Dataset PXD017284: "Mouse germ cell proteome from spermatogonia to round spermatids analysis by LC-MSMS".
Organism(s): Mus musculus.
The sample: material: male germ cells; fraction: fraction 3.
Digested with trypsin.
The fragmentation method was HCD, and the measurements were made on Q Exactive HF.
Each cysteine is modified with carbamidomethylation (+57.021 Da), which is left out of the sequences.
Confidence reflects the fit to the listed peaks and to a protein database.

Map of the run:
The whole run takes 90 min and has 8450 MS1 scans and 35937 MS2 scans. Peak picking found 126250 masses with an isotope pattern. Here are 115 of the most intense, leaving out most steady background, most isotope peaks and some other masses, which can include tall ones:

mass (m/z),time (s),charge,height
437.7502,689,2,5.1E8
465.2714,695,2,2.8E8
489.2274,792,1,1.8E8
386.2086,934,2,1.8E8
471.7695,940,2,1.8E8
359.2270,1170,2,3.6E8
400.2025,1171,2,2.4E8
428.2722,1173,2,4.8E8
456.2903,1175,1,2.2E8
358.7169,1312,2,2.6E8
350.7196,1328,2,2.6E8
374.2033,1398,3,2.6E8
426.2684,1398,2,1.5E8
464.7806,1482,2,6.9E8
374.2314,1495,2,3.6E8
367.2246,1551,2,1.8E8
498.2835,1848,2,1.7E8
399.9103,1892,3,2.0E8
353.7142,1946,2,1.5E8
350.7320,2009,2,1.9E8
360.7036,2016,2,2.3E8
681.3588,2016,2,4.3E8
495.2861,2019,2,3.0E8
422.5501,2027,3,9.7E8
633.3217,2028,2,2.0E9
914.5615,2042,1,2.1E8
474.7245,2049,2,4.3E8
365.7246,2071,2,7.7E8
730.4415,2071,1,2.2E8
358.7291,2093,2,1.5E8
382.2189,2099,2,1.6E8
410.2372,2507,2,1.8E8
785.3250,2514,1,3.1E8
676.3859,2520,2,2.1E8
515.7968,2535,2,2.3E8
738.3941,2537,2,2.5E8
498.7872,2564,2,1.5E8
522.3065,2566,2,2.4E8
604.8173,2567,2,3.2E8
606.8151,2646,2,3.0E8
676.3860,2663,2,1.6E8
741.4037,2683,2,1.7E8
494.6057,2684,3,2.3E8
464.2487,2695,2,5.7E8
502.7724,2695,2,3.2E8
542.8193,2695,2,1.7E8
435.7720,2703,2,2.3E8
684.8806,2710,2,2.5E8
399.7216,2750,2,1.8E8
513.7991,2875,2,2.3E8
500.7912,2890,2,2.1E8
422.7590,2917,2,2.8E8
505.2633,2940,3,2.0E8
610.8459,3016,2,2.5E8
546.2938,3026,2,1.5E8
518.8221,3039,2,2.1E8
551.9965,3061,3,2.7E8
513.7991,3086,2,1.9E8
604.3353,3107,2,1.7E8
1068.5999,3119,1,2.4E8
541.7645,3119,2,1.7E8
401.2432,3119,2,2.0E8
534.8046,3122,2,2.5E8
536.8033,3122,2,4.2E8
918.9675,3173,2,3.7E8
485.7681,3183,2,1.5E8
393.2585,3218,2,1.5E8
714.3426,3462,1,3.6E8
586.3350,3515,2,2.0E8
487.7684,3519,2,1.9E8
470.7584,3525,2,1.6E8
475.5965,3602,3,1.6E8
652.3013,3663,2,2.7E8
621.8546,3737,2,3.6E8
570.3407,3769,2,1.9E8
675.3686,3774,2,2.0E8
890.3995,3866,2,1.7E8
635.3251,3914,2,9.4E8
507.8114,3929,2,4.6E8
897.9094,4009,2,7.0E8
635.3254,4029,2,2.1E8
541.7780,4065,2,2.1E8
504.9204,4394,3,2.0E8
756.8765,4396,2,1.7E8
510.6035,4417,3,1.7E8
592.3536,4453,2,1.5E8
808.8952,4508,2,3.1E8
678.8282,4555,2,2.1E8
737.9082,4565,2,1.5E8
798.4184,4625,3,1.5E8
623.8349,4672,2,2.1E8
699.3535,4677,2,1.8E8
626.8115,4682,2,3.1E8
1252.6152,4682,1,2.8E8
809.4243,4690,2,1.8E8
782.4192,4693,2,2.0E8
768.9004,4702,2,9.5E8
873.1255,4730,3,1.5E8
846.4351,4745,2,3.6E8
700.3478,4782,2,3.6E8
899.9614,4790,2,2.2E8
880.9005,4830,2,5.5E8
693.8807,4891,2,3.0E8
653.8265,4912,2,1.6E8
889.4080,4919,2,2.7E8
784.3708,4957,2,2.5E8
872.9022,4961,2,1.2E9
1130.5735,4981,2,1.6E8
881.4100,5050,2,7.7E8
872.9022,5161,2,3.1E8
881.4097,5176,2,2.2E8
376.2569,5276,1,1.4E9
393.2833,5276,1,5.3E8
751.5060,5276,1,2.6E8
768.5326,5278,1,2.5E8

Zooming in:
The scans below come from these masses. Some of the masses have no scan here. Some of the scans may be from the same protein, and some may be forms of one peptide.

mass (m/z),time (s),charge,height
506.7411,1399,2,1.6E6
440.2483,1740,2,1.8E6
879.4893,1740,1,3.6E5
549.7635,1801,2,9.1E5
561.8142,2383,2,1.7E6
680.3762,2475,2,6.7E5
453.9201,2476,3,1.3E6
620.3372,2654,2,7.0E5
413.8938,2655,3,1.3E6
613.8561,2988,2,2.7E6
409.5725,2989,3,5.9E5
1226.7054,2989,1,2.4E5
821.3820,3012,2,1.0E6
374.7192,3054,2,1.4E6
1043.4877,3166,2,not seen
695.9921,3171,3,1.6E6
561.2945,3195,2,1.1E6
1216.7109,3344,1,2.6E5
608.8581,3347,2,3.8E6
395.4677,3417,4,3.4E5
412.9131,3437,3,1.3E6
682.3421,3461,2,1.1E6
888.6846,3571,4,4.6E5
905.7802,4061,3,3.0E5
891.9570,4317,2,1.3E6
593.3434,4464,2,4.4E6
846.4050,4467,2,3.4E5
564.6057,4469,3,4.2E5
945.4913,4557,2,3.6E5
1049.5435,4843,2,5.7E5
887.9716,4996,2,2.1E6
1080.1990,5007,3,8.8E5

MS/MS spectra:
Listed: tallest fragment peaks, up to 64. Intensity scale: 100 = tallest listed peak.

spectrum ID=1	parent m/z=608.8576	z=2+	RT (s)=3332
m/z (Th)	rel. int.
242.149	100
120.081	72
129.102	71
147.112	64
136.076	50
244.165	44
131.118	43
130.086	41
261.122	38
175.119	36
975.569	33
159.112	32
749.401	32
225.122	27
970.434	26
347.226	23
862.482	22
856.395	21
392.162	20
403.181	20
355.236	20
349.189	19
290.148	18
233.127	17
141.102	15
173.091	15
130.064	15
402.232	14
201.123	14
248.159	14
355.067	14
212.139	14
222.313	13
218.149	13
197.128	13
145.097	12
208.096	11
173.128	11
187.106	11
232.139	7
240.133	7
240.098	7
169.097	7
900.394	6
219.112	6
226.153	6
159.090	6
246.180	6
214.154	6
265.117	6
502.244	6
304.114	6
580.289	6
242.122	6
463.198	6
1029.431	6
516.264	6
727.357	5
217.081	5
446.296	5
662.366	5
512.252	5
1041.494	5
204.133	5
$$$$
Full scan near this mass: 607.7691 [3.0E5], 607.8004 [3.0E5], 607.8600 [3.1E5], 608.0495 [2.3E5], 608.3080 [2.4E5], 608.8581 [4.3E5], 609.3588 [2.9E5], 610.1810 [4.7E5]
Peak annotations:
m/z 147.11: y1
m/z 248.16: y2
m/z 347.23: y3
m/z 446.30: y4
m/z 662.37: y6
m/z 749.40: y7
m/z 862.48: y8
m/z 975.57: y9
m/z 242.15: b2
m/z 355.24: b3
m/z 129.10: y1-18
m/z 130.09: y1-17
m/z 225.12: b2-17
m/z 214.15: a2
m/z 304.11: int SSE
m/z 403.18: int SSEV
Candidate sequences:
#1 LQLLSSEVVTK (confident)

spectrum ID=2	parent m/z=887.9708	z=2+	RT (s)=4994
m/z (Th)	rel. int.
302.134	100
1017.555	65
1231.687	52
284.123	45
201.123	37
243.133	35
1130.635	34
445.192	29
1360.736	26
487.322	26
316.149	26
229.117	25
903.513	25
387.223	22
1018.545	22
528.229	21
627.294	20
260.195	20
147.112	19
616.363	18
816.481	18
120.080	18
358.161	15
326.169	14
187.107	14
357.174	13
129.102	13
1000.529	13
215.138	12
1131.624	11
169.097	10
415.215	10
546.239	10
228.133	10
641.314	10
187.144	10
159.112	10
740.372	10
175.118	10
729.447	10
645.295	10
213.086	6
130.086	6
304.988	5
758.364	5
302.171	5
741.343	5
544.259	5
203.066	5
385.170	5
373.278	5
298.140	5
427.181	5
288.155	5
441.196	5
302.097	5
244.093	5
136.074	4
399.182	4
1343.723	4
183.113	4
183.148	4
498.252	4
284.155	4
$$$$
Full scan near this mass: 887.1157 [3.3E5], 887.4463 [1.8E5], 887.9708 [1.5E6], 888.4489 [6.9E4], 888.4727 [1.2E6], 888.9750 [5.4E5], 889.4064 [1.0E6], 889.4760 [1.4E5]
Peak annotations:
m/z 147.11: y1
m/z 260.20: y2
m/z 373.28: y3
m/z 487.32: y4
m/z 616.36: y5
m/z 729.45: y6
m/z 816.48: y7
m/z 903.51: y8
m/z 1017.56: y9
m/z 1130.64: y10
m/z 1231.69: y11
m/z 1360.74: y12
m/z 187.11: b2
m/z 302.13: b3
m/z 415.22: b4
m/z 544.26: b5
m/z 129.10: y1-18
m/z 130.09: y1-17
m/z 1000.53: y9-17
m/z 169.10: b2-18
m/z 284.12: b3-18
m/z 627.29: b6-18
m/z 740.37: b7-18
m/z 159.11: a2
m/z 387.22: a4
m/z 183.11: int SI-18
m/z 187.14: int TI-28
m/z 201.12: int SI
m/z 203.07: int SD
m/z 215.14: int TI
m/z 228.13: int IN
m/z 229.12: int DL
m/z 243.13: int LE
m/z 244.09: int EN
m/z 288.16: int SSI
m/z 298.14: int SDL-18
m/z 316.15: int SDL
m/z 357.17: int IEN
m/z 358.16: int DLE
m/z 445.19: int SDLE
Candidate sequences:
#1 VSDLETINSSIENLLK (confident)

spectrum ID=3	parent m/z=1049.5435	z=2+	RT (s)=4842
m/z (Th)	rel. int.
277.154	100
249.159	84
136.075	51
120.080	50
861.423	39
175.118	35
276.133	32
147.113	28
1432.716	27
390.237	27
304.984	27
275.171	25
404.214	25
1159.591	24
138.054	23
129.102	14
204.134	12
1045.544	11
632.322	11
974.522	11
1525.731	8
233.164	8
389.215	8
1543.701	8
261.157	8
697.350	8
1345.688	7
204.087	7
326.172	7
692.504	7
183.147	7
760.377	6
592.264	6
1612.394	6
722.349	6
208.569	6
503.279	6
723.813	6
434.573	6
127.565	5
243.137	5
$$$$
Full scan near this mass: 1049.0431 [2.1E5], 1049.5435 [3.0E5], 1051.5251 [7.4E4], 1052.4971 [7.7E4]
Peak annotations:
m/z 147.11: y1
m/z 204.13: y2
m/z 275.17: y3
m/z 404.21: y4
m/z 503.28: y5
m/z 632.32: y6
m/z 760.38: y7
m/z 861.42: y8
m/z 974.52: y9
m/z 1045.54: y10
m/z 1159.59: y11
m/z 1345.69: y13
m/z 1432.72: y14
m/z 277.15: b2
m/z 390.24: b3
m/z 129.10: y1-18
m/z 249.16: a2
m/z 233.16: int IF-28
m/z 261.16: int IF
m/z 276.13: int FQ
m/z 389.22: int IFQ
m/z 120.08: F immonium
m/z 136.08: Y immonium
Candidate sequences:
#1 YIIFQSSVNALTQEVEAGK isolated at M+1 (confident)

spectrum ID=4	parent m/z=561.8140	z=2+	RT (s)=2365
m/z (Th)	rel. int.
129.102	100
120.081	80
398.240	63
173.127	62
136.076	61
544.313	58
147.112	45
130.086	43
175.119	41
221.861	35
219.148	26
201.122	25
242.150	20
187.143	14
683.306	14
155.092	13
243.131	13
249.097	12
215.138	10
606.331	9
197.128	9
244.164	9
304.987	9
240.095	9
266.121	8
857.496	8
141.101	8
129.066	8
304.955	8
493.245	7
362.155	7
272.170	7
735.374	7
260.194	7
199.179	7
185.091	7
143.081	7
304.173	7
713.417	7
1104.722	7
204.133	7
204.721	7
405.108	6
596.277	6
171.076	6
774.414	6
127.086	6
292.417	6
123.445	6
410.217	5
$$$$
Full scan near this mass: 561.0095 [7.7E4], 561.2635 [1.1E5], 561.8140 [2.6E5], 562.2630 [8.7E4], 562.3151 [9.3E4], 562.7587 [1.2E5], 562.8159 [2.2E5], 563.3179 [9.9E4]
Peak annotations:
m/z 147.11: y1
m/z 260.19: y2
m/z 857.50: y7
m/z 266.12: b2
m/z 493.25: b4
m/z 606.33: b5
m/z 735.37: b6
m/z 129.10: y1-18
m/z 130.09: y1-17
m/z 249.10: b2-17
m/z 362.16: b3-18
Candidate sequences:
#1 HQNILEQLK (confident)

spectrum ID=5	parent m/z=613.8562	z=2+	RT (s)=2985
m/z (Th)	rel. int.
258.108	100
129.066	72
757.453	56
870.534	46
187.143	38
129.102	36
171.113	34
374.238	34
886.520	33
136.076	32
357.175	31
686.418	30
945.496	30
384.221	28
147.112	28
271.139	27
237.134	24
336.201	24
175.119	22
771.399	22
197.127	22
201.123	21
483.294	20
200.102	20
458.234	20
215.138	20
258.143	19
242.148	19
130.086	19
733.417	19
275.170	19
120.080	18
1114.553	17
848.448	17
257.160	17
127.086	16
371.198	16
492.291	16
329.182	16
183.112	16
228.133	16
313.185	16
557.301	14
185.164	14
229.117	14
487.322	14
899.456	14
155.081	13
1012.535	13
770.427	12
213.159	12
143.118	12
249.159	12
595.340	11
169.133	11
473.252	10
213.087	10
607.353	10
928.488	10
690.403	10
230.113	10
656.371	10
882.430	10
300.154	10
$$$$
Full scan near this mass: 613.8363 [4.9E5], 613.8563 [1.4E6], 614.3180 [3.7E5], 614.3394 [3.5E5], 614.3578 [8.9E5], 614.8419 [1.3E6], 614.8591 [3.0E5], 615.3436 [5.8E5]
Peak annotations:
m/z 147.11: y1
m/z 275.17: y2
m/z 374.24: y3
m/z 487.32: y4
m/z 686.42: y6
m/z 757.45: y7
m/z 870.53: y8
m/z 129.07: b2
m/z 258.11: b3
m/z 357.18: b4
m/z 129.10: y1-18
m/z 130.09: y1-17
m/z 257.16: y2-18
m/z 258.14: y2-17
m/z 230.11: a3
m/z 329.18: a4
m/z 271.14: int AAQ
m/z 300.15: int AEV
m/z 313.19: int AQI
m/z 384.22: int LAAQ
Candidate sequences:
#1 GAEVLAAQIVQK (confident)

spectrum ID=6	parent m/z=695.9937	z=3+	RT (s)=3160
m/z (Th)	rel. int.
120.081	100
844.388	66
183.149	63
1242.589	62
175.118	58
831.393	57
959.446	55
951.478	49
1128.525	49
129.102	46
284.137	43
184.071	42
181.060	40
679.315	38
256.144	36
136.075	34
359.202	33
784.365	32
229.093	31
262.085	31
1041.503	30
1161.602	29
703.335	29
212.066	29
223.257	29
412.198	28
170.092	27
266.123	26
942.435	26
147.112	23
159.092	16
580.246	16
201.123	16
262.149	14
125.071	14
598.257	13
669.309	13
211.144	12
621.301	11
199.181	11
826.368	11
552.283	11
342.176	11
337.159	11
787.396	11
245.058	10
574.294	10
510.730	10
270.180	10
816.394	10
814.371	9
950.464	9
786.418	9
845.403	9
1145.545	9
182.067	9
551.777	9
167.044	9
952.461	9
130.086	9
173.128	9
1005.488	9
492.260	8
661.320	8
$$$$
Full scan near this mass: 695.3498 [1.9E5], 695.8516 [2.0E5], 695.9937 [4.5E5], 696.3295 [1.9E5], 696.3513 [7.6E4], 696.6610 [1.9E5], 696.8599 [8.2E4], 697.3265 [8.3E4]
Peak annotations:
m/z 175.12: y1
m/z 262.15: y2
m/z 359.20: y3
m/z 574.29: y5
m/z 703.34: y6
m/z 831.39: y7
m/z 959.45: y8
m/z 1242.59: y10
m/z 266.12: b2
m/z 337.16: b3
m/z 598.26: b6
m/z 844.39: b8
m/z 342.18: y3-17
m/z 814.37: y7-17
m/z 942.44: y8-17
m/z 580.25: b6-18
m/z 679.32: b7-18
m/z 816.39: a8
m/z 256.14: int PW-28
m/z 284.14: int PW
m/z 412.20: int PWQ
m/z 120.08: F immonium
m/z 159.09: W immonium
Candidate sequences:
#1 HQASSSVFPWQQENTPSR (confident)

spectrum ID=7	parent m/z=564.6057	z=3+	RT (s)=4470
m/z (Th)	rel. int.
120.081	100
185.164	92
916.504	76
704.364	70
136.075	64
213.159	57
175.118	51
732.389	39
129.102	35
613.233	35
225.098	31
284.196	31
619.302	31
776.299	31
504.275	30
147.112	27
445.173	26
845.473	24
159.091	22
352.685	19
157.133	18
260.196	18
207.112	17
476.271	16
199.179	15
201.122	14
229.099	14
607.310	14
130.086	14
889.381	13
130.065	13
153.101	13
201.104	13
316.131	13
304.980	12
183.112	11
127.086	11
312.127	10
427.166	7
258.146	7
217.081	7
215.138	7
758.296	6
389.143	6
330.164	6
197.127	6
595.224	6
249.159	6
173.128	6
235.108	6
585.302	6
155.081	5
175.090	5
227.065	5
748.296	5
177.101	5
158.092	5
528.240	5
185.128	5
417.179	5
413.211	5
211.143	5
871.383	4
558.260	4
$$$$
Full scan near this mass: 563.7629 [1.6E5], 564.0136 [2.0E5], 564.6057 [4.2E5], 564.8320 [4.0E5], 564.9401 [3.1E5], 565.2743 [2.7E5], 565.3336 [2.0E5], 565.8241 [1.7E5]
Peak annotations:
m/z 147.11: y1
m/z 260.20: y2
m/z 476.27: y4
m/z 607.31: y5
m/z 704.36: y6
m/z 352.69: y6^2
m/z 916.50: y8
m/z 225.10: b2
m/z 312.13: b3
m/z 613.23: b5
m/z 776.30: b6
m/z 889.38: b7
m/z 129.10: y1-18
m/z 130.09: y1-17
m/z 595.22: b5-18
m/z 758.30: b6-18
m/z 316.13: int PMS
m/z 330.16: int SEL
m/z 389.14: int SWD
m/z 445.17: int PMSE
m/z 558.26: int PMSEL
m/z 136.08: Y immonium
m/z 159.09: W immonium
Candidate sequences:
#1 SHSWDYLVPMSELK (confident)

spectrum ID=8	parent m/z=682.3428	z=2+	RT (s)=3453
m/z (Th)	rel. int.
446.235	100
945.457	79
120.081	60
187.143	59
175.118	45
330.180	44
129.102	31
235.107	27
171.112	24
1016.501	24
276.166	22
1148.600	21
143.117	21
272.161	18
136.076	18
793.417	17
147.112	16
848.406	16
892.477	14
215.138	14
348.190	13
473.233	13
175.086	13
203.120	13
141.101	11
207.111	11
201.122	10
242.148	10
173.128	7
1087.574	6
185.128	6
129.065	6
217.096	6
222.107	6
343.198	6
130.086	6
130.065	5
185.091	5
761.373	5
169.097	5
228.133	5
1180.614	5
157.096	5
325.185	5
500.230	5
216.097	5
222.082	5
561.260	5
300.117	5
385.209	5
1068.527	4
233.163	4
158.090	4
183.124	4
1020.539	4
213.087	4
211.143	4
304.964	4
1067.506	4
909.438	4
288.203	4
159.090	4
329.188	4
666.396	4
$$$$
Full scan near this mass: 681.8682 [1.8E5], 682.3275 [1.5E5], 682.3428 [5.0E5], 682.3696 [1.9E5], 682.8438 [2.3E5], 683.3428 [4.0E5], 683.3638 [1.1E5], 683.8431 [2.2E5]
Peak annotations:
m/z 175.12: y1
m/z 446.24: y4
m/z 561.26: y5
m/z 761.37: y7
m/z 848.41: y8
m/z 945.46: y9
m/z 473.23: y9^2
m/z 1016.50: y10
m/z 235.11: b2
m/z 348.19: b3
m/z 158.09: y1-17
m/z 217.10: b2-18
m/z 330.18: b3-18
m/z 207.11: a2
m/z 141.10: int AP-28
m/z 157.10: int PS-28
m/z 169.10: int AP
m/z 173.13: int SI-28
m/z 185.09: int PS
m/z 185.13: int IA
m/z 201.12: int SI
m/z 213.09: int DP
m/z 272.16: int SIA
m/z 300.12: int DPS
m/z 385.21: int PSSL
m/z 500.23: int PSSLD
m/z 120.08: F immonium
Candidate sequences:
#1 FSIAPSSLDPSSR (confident)

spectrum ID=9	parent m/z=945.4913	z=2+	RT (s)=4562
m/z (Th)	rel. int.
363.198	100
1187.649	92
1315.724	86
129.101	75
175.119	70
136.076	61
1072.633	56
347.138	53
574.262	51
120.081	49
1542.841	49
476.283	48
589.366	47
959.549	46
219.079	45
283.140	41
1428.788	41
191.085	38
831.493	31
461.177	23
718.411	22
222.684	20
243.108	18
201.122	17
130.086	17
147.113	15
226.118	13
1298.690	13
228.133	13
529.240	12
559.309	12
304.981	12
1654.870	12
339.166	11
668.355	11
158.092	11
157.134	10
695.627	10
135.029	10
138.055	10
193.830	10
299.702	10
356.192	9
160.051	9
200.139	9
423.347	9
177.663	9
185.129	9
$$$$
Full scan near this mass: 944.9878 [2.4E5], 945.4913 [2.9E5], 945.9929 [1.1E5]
Peak annotations:
m/z 175.12: y1
m/z 363.20: y3
m/z 476.28: y4
m/z 589.37: y5
m/z 718.41: y6
m/z 831.49: y7
m/z 959.55: y8
m/z 1072.63: y9
m/z 1187.65: y10
m/z 1315.72: y11
m/z 1428.79: y12
m/z 1542.84: y13
m/z 219.08: b2
m/z 347.14: b3
m/z 461.18: b4
m/z 574.26: b5
m/z 158.09: y1-17
m/z 1298.69: y11-17
m/z 283.14: b3-64
m/z 191.09: a2
m/z 200.14: int NL-28
m/z 201.12: int IS
m/z 228.13: int NL
m/z 243.11: int QN
m/z 356.19: int QNL
Candidate sequences:
#1 M[+15.9949]AQNLQDLQLELISTR isolated at M+1 (confident)

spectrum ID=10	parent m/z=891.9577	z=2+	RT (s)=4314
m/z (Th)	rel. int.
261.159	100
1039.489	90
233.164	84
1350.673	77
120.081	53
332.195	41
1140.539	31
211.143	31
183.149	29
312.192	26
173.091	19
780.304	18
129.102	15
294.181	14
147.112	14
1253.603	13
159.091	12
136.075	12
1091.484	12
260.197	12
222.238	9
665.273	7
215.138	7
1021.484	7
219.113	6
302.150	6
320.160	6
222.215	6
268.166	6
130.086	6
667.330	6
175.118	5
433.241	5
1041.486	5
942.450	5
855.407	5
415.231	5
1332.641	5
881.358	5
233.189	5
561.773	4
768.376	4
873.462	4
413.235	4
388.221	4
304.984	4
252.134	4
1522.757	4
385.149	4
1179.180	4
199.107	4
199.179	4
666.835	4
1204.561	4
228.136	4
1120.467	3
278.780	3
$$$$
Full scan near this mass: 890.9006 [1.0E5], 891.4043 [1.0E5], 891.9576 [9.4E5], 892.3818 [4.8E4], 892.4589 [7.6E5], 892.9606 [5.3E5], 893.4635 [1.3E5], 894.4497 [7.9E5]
Peak annotations:
m/z 147.11: y1
m/z 260.20: y2
m/z 667.33: y5
m/z 768.38: y6
m/z 855.41: y7
m/z 1039.49: y9
m/z 1140.54: y10
m/z 1350.67: y12
m/z 1522.76: y14
m/z 261.16: b2
m/z 332.20: b3
m/z 433.24: b4
m/z 129.10: y1-18
m/z 130.09: y1-17
m/z 1021.48: y9-18
m/z 561.77: y10-18^2
m/z 666.84: y12-18^2
m/z 415.23: b4-18
m/z 233.16: a2
m/z 173.09: int AT
m/z 183.15: int PL-28
m/z 199.11: int TP
m/z 211.14: int PL
m/z 215.14: int LT
m/z 219.11: int FA
m/z 294.18: int TPL-18
m/z 302.15: int FAT-18
m/z 312.19: int TPL
m/z 320.16: int FAT
m/z 413.24: int TPLT
m/z 665.27: int PSSTYE
m/z 120.08: F immonium
m/z 136.08: Y immonium
Candidate sequences:
#1 LFATPLTPSSTYEDLK (confident)

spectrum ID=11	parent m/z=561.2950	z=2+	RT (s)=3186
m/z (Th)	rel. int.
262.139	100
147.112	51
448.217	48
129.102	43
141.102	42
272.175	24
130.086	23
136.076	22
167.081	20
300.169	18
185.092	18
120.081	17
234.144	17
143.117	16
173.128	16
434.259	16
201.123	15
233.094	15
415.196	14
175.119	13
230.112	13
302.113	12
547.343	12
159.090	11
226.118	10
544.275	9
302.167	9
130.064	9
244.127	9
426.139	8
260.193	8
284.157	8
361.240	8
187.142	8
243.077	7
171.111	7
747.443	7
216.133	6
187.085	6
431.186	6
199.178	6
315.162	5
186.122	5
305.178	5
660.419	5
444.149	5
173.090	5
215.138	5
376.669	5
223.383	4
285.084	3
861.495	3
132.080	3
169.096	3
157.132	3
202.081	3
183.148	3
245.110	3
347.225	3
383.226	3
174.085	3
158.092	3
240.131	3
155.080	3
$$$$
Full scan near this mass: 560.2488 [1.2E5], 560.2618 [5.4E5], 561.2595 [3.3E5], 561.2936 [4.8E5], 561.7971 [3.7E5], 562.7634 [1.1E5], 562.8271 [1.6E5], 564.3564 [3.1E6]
Peak annotations:
m/z 147.11: y1
m/z 234.14: y2
m/z 347.23: y3
m/z 434.26: y4
m/z 547.34: y5
m/z 660.42: y6
m/z 747.44: y7
m/z 861.50: y8
m/z 129.10: y1-18
m/z 130.09: y1-17
m/z 216.13: y2-18
m/z 243.08: b2-18
m/z 444.15: b4-18
m/z 233.09: a2
Candidate sequences:
#1 EMNSIISLSK (confident)

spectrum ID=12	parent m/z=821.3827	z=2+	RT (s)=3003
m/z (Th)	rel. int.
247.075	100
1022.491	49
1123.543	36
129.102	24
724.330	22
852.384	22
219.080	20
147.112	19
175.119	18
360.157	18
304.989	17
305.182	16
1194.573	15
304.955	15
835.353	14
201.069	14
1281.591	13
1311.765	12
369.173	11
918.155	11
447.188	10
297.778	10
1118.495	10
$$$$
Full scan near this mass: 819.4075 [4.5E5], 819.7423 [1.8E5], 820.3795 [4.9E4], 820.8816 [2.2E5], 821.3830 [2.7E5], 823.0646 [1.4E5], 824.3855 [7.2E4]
Peak annotations:
m/z 147.11: y1
m/z 305.18: y3
m/z 724.33: y7
m/z 852.38: y8
m/z 1022.49: y10
m/z 1123.54: y11
m/z 1194.57: y12
m/z 1281.59: y13
m/z 247.08: b2
m/z 360.16: b3
m/z 447.19: b4
m/z 1118.50: b11
m/z 129.10: y1-18
m/z 835.35: y8-17
m/z 219.08: a2
Candidate sequences:
#1 MDLSATGLQSNSMSAK isolated at M+1 (confident)

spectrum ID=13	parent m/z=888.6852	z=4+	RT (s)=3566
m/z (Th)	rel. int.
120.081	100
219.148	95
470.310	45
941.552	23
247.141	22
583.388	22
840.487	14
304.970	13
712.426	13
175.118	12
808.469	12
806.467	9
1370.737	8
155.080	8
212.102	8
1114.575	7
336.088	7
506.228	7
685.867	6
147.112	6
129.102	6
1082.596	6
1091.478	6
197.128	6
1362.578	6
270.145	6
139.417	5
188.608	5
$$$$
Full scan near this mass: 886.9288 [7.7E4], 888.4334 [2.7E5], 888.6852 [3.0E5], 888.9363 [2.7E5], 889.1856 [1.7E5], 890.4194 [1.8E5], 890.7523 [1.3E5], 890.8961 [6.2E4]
Peak annotations:
m/z 175.12: y1
m/z 470.31: y4
m/z 583.39: y5
m/z 712.43: y6
m/z 840.49: y7
m/z 941.55: y8
m/z 1370.74: y12
m/z 685.87: y12^2
m/z 247.14: b2
m/z 219.15: a2
m/z 155.08: int PG
m/z 197.13: int PV
m/z 120.08: F immonium
Candidate sequences:
#1 FVSSSDSAQCTYHAKPVSVEPGFQTQEIPVVR isolated at M+1 (fairly confident)

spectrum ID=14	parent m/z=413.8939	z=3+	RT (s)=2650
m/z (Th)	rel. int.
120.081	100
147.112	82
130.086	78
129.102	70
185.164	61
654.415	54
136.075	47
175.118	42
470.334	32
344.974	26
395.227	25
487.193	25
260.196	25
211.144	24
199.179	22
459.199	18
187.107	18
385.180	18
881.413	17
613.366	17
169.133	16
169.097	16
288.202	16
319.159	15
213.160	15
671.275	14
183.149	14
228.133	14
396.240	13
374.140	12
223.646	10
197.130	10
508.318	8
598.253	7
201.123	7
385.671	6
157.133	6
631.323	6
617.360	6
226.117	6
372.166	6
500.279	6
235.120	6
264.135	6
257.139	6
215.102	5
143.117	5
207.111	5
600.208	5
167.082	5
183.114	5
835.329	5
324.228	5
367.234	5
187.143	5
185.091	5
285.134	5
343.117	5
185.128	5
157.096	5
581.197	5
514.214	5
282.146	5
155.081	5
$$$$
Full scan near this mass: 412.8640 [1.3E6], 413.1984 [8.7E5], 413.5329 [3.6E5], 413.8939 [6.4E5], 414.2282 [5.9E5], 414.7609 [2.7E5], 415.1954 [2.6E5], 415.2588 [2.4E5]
Peak annotations:
m/z 147.11: y1
m/z 260.20: y2
m/z 187.14: y3^2
m/z 470.33: y4
m/z 654.42: y6
m/z 396.24: y7^2
m/z 215.10: b2
m/z 385.67: b7^2
m/z 129.10: y1-18
m/z 130.09: y1-17
m/z 187.11: a2
m/z 264.14: int PSP-18
m/z 282.15: int PSP
m/z 324.23: int PLI
m/z 372.17: int SFH
m/z 395.23: int PSPL
m/z 487.19: int DSFH
m/z 120.08: F immonium
Candidate sequences:
#1 VDSFHPSPLIK (confident)

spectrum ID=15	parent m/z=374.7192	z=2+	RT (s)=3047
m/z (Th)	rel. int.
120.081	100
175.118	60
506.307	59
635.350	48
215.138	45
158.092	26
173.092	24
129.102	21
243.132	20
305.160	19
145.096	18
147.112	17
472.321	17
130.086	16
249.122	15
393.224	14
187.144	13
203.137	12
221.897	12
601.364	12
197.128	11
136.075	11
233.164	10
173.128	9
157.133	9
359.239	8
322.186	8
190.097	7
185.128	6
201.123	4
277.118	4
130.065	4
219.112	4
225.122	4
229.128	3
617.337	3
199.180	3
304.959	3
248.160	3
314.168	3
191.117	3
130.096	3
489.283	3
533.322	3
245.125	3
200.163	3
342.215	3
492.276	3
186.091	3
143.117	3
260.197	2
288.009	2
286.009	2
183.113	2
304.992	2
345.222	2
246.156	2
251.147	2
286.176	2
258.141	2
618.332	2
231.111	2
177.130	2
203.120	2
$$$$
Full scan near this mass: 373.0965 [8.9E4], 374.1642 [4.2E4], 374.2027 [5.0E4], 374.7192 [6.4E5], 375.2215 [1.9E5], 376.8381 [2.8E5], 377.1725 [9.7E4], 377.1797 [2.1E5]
Peak annotations: -
Candidate sequences: no reliable match

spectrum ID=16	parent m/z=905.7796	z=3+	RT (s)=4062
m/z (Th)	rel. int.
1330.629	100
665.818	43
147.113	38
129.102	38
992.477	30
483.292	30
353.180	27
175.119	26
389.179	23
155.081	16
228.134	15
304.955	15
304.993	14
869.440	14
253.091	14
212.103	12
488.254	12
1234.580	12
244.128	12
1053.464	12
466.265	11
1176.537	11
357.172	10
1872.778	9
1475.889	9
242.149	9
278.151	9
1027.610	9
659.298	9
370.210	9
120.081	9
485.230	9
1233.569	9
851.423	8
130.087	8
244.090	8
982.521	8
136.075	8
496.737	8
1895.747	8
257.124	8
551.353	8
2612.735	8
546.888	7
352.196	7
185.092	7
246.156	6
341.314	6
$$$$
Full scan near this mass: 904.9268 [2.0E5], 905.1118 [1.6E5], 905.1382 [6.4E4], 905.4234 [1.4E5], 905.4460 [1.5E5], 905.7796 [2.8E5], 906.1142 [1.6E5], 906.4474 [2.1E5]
Peak annotations:
m/z 147.11: y1
m/z 278.15: y2
m/z 992.48: y9
m/z 496.74: y9^2
m/z 1176.54: y11
m/z 1233.57: y12
m/z 1330.63: y13
m/z 665.82: y13^2
m/z 244.09: b2
m/z 357.17: b3
m/z 485.23: b4
m/z 659.30: b6
m/z 869.44: b8
m/z 982.52: b9
m/z 129.10: y1-18
m/z 130.09: y1-17
m/z 389.18: y3-18
m/z 851.42: b8-18
m/z 155.08: int PG
m/z 185.09: int SP
m/z 212.10: int PN
m/z 228.13: int LN
m/z 242.15: int LQ
m/z 1234.58: y12+i
Candidate sequences:
#1 QDLQSSPLLNSSIPGPSPNTSVSEMK isolated at M+2 (fairly confident)

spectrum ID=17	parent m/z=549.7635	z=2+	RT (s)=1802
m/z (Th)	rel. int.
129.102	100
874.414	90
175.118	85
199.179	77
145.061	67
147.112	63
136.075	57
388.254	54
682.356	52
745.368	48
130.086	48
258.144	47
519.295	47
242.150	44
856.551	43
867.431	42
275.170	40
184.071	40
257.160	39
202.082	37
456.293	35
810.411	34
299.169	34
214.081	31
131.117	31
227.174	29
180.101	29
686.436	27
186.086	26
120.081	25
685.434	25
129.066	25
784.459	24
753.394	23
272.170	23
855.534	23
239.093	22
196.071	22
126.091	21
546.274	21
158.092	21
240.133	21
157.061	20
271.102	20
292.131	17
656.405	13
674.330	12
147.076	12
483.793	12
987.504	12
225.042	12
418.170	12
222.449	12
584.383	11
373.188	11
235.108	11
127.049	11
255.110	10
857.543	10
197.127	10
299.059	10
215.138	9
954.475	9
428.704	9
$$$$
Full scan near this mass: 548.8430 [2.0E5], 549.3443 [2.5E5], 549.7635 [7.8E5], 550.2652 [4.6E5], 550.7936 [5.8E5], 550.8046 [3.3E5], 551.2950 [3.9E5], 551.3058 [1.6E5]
Peak annotations:
m/z 147.11: y1
m/z 275.17: y2
m/z 388.25: y3
m/z 519.30: y4
m/z 682.36: y5
m/z 753.39: y6
m/z 810.41: y7
m/z 867.43: y8
m/z 954.48: y9
m/z 145.06: b2
m/z 129.10: y1-18
m/z 130.09: y1-17
m/z 257.16: y2-18
m/z 258.14: y2-17
m/z 127.05: b2-18
m/z 214.08: b3-18
m/z 271.10: b4-18
m/z 184.07: int SGG-18
m/z 186.09: int GGA
m/z 202.08: int SGG
m/z 373.19: int MLQ
m/z 136.08: Y immonium
Candidate sequences:
#1 GSSGGAYMLQK (confident)

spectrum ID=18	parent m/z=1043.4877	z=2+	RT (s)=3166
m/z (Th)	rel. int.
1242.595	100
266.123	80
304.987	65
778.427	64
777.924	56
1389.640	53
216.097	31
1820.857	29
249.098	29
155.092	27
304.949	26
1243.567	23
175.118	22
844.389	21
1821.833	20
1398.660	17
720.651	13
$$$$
Same neutral mass as scan 6, in a different charge state and at about the same time. Shared peaks include that scan's b2, b8, y1 and y10.
Peak annotations:
m/z 175.12: y1
m/z 1242.60: y10
m/z 1389.64: y11
m/z 1820.86: y16
m/z 266.12: b2
m/z 844.39: b8
m/z 249.10: b2-17
m/z 216.10: int NT
Candidate sequences:
#1 HQASSSVFPWQQENTPSR (tentative)

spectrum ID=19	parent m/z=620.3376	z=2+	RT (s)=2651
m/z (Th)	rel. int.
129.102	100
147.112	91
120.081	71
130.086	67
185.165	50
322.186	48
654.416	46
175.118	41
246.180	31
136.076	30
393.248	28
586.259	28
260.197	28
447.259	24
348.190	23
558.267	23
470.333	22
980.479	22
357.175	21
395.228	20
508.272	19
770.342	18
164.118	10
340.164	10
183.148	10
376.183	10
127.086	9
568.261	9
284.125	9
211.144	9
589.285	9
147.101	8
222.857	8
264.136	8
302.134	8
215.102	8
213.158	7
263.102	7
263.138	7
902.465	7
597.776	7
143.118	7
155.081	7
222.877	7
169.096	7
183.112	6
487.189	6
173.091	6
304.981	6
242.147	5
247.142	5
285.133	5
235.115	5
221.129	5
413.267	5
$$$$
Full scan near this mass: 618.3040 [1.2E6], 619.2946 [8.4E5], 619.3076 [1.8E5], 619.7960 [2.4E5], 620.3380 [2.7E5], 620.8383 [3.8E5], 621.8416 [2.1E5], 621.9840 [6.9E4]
The same neutral mass as scan 14, at another charge and at about the same time. Shared peaks include scan 14's b2, y1, y2, y4 and y6.
Peak annotations:
m/z 147.11: y1
m/z 260.20: y2
m/z 470.33: y4
m/z 654.42: y6
m/z 215.10: b2
m/z 302.13: b3
m/z 586.26: b5
m/z 770.34: b7
m/z 980.48: b9
m/z 129.10: y1-18
m/z 130.09: y1-17
m/z 284.13: b3-18
m/z 558.27: a5
m/z 395.23: int PSPL
m/z 487.19: int DSFH
m/z 120.08: F immonium
Candidate sequences:
#1 VDSFHPSPLIK (confident)

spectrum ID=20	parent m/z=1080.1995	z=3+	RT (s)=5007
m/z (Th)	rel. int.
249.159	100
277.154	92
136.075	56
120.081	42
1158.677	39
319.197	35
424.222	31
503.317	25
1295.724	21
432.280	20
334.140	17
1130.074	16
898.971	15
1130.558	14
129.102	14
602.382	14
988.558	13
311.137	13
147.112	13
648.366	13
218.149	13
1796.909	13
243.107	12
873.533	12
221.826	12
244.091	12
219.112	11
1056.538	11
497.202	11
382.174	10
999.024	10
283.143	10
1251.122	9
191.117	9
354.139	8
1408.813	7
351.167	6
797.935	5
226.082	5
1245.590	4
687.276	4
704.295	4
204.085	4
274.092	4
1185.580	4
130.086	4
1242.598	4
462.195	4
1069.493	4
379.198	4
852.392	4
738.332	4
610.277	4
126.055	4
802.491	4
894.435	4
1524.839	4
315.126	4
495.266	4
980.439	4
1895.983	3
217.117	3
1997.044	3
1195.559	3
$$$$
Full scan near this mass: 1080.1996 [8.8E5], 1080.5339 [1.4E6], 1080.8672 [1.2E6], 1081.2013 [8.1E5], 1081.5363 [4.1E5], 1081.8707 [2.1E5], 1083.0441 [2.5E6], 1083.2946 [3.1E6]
Peak annotations:
m/z 147.11: y1
m/z 218.15: y2
m/z 319.20: y3
m/z 432.28: y4
m/z 503.32: y5
m/z 602.38: y6
m/z 802.49: y8
m/z 873.53: y9
m/z 988.56: y10
m/z 1158.68: y12
m/z 1295.72: y13
m/z 648.37: y13^2
m/z 1408.81: y14
m/z 797.94: y16^2
m/z 1796.91: y18
m/z 898.97: y18^2
m/z 1895.98: y19
m/z 1997.04: y20
m/z 999.02: y20^2
m/z 1056.54: y21^2
m/z 1130.07: y22^2
m/z 1251.12: y24^2
m/z 277.15: b2
m/z 424.22: b3
m/z 495.27: b4
m/z 610.28: b5
m/z 738.33: b6
m/z 852.39: b7
m/z 980.44: b8
m/z 129.10: y1-18
m/z 130.09: y1-17
m/z 1185.58: y23-17^2
m/z 1242.60: y24-17^2
m/z 249.16: a2
m/z 191.12: int FA-28
m/z 219.11: int FA
m/z 243.11: int QN
m/z 244.09: int DQ
m/z 283.14: int YF-28
m/z 311.14: int YF
m/z 315.13: int ADQ
m/z 334.14: int FAD
m/z 382.17: int YFA
m/z 462.20: int FADQ
m/z 497.20: int YFAD
m/z 120.08: F immonium
m/z 136.08: Y immonium
Candidate sequences:
#1 IYFADQNQFDTVSDADLHGLDASIVALTAK (confident)

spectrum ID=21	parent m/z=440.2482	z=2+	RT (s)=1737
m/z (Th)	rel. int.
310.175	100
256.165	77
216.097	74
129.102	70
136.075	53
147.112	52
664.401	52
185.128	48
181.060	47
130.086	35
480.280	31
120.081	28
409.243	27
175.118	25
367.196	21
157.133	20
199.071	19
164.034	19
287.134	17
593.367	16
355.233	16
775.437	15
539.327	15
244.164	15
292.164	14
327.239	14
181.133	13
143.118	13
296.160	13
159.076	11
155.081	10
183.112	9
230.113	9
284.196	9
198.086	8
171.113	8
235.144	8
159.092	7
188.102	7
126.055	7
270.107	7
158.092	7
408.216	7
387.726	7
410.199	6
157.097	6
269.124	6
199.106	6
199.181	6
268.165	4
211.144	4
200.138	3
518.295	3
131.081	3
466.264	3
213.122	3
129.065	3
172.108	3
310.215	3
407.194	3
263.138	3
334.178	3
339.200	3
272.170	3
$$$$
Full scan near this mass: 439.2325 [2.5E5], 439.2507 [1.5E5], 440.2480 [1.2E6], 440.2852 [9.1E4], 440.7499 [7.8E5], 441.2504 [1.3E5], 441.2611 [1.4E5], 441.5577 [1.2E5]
Peak annotations:
m/z 147.11: y1
m/z 310.18: y2
m/z 409.24: y3
m/z 480.28: y4
m/z 593.37: y5
m/z 664.40: y6
m/z 216.10: b2
m/z 287.13: b3
m/z 129.10: y1-18
m/z 130.09: y1-17
m/z 292.16: y2-18
m/z 775.44: y7-17
m/z 198.09: b2-18
m/z 199.07: b2-17
m/z 269.12: b3-18
m/z 270.11: b3-17
m/z 188.10: a2
m/z 143.12: int AV-28
m/z 157.13: int AL-28
m/z 171.11: int AV
m/z 185.13: int AL
m/z 235.14: int VY-28
m/z 256.17: int ALA
m/z 263.14: int VY
m/z 284.20: int LAV
m/z 355.23: int ALAV
m/z 136.08: Y immonium
Candidate sequences:
#1 SQALAVYK (confident)

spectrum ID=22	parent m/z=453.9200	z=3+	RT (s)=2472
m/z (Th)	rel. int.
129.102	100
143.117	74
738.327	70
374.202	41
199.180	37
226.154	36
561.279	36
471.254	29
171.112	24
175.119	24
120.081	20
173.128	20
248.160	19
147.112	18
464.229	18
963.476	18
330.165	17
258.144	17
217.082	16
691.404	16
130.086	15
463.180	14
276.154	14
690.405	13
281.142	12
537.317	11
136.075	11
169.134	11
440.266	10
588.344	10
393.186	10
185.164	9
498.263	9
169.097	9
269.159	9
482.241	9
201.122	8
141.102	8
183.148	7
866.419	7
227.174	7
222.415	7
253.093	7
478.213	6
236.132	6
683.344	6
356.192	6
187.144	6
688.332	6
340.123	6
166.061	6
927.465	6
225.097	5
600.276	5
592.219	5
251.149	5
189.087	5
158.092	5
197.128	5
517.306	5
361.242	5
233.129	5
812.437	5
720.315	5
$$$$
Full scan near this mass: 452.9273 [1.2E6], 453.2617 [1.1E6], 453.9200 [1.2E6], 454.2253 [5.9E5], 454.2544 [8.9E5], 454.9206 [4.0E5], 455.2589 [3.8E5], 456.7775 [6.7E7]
Peak annotations:
m/z 147.11: y1
m/z 276.15: y2
m/z 478.21: y4
m/z 738.33: y6
m/z 866.42: y7
m/z 963.48: y8
m/z 482.24: y8^2
m/z 171.11: b2
m/z 129.10: y1-18
m/z 130.09: y1-17
m/z 258.14: y2-18
m/z 720.32: y6-18
m/z 143.12: a2
m/z 463.18: int PYSD
m/z 592.22: int PYSDE
m/z 688.33: int PKPYSD
m/z 136.08: Y immonium
Candidate sequences:
#1 AVLLPKPYSDEK (confident)

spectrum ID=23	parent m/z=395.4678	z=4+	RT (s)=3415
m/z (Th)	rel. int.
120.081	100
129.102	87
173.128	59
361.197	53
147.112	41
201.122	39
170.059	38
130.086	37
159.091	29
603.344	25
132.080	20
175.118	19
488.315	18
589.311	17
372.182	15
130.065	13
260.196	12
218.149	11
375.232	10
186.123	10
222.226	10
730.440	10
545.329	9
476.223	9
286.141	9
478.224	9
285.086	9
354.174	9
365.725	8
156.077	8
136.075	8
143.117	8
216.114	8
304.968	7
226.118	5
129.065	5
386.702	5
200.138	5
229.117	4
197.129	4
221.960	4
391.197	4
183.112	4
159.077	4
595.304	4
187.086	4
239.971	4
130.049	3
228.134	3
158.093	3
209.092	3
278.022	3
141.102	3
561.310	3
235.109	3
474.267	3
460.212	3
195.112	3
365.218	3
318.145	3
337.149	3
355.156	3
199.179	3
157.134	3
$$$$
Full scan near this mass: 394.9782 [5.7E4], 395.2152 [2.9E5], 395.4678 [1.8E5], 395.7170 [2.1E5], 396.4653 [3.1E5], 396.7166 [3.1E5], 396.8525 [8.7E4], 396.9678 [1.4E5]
Peak annotations:
m/z 147.11: y1
m/z 218.15: y2
m/z 365.22: y3
m/z 183.11: y3^2
m/z 595.30: y5
m/z 372.18: b3
m/z 129.10: y1-18
m/z 130.09: y1-17
m/z 200.14: y2-18
m/z 201.12: y2-17
m/z 474.27: y8-17^2
m/z 226.12: b2-17
m/z 354.17: b3-18
m/z 355.16: b3-17
m/z 120.08: F immonium
Candidate sequences:
#1 KNELEQLKETFAK isolated at M+1 (tentative)

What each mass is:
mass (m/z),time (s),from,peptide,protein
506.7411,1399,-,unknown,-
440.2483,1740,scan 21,SQALAVYK,Anapc1
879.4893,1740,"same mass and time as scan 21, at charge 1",SQALAVYK,Anapc1
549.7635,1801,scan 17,GSSGGAYMLQK,Bltp2
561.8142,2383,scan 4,HQNILEQLK,Cenpf
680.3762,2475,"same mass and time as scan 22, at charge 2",AVLLPKPYSDEK,Tasor2
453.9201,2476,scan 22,AVLLPKPYSDEK,Tasor2
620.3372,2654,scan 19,VDSFHPSPLIK,Tasor2
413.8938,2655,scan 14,VDSFHPSPLIK,Tasor2
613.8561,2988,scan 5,GAEVLAAQIVQK,Tasor2
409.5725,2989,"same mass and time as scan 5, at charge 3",GAEVLAAQIVQK,Tasor2
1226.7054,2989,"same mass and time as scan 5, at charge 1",GAEVLAAQIVQK,Tasor2
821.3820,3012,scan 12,MDLSATGLQSNSMSAK isolated at M+1,Tasor2
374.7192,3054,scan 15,unknown,-
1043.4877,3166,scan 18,HQASSSVFPWQQENTPSR (uncertain),"Cenpf, if the peptide is right"
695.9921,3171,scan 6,HQASSSVFPWQQENTPSR,Cenpf
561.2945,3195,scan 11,EMNSIISLSK,Cenpf
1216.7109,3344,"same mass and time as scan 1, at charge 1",LQLLSSEVVTK,Cenpf
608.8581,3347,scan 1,LQLLSSEVVTK,Cenpf
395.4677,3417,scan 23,KNELEQLKETFAK isolated at M+1 (uncertain),"Cenpf, if the peptide is right"
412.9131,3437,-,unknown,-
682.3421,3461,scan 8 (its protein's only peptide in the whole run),FSIAPSSLDPSSR,Plk1 (rests on one peptide)
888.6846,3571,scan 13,FVSSSDSAQCTYHAKPVSVEPGFQTQEIPVVR isolated at M+1,Tasor2
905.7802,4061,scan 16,QDLQSSPLLNSSIPGPSPNTSVSEMK isolated at M+2,Cenpf
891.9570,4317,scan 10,LFATPLTPSSTYEDLK,Cenpf
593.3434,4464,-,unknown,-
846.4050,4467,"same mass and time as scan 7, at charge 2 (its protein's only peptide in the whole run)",SHSWDYLVPMSELK,Allc (rests on one peptide)
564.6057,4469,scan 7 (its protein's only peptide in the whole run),SHSWDYLVPMSELK,Allc (rests on one peptide)
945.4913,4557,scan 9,M[+15.9949]AQNLQDLQLELISTR isolated at M+1,Cenpf
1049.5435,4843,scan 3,YIIFQSSVNALTQEVEAGK isolated at M+1,Cenpf
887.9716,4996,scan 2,VSDLETINSSIENLLK,Cenpf
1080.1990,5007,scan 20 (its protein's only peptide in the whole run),IYFADQNQFDTVSDADLHGLDASIVALTAK,Psmc3ip (rests on one peptide)

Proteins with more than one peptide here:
- Scans 1, 2, 3, 4, 6, 9, 10, 11 and 16: 9 peptides of Centromere protein F (Cenpf, E9Q3P4). These scans cover residues 148-163, 205-222, 731-741, 963-972, 2317-2325, 2373-2388, 2405-2420, 2493-2511 and 2778-2803 of its 2997 residues. Scans 18 and 23 may belong here too.
- Scans 5, 12, 13, 14, 19 and 22: 5 peptides of Protein TASOR 2 (Tasor2, Q5DTT3). These scans cover residues 399-410, 588-599, 999-1009, 1624-1655 and 1672-1687 of its 2382 residues.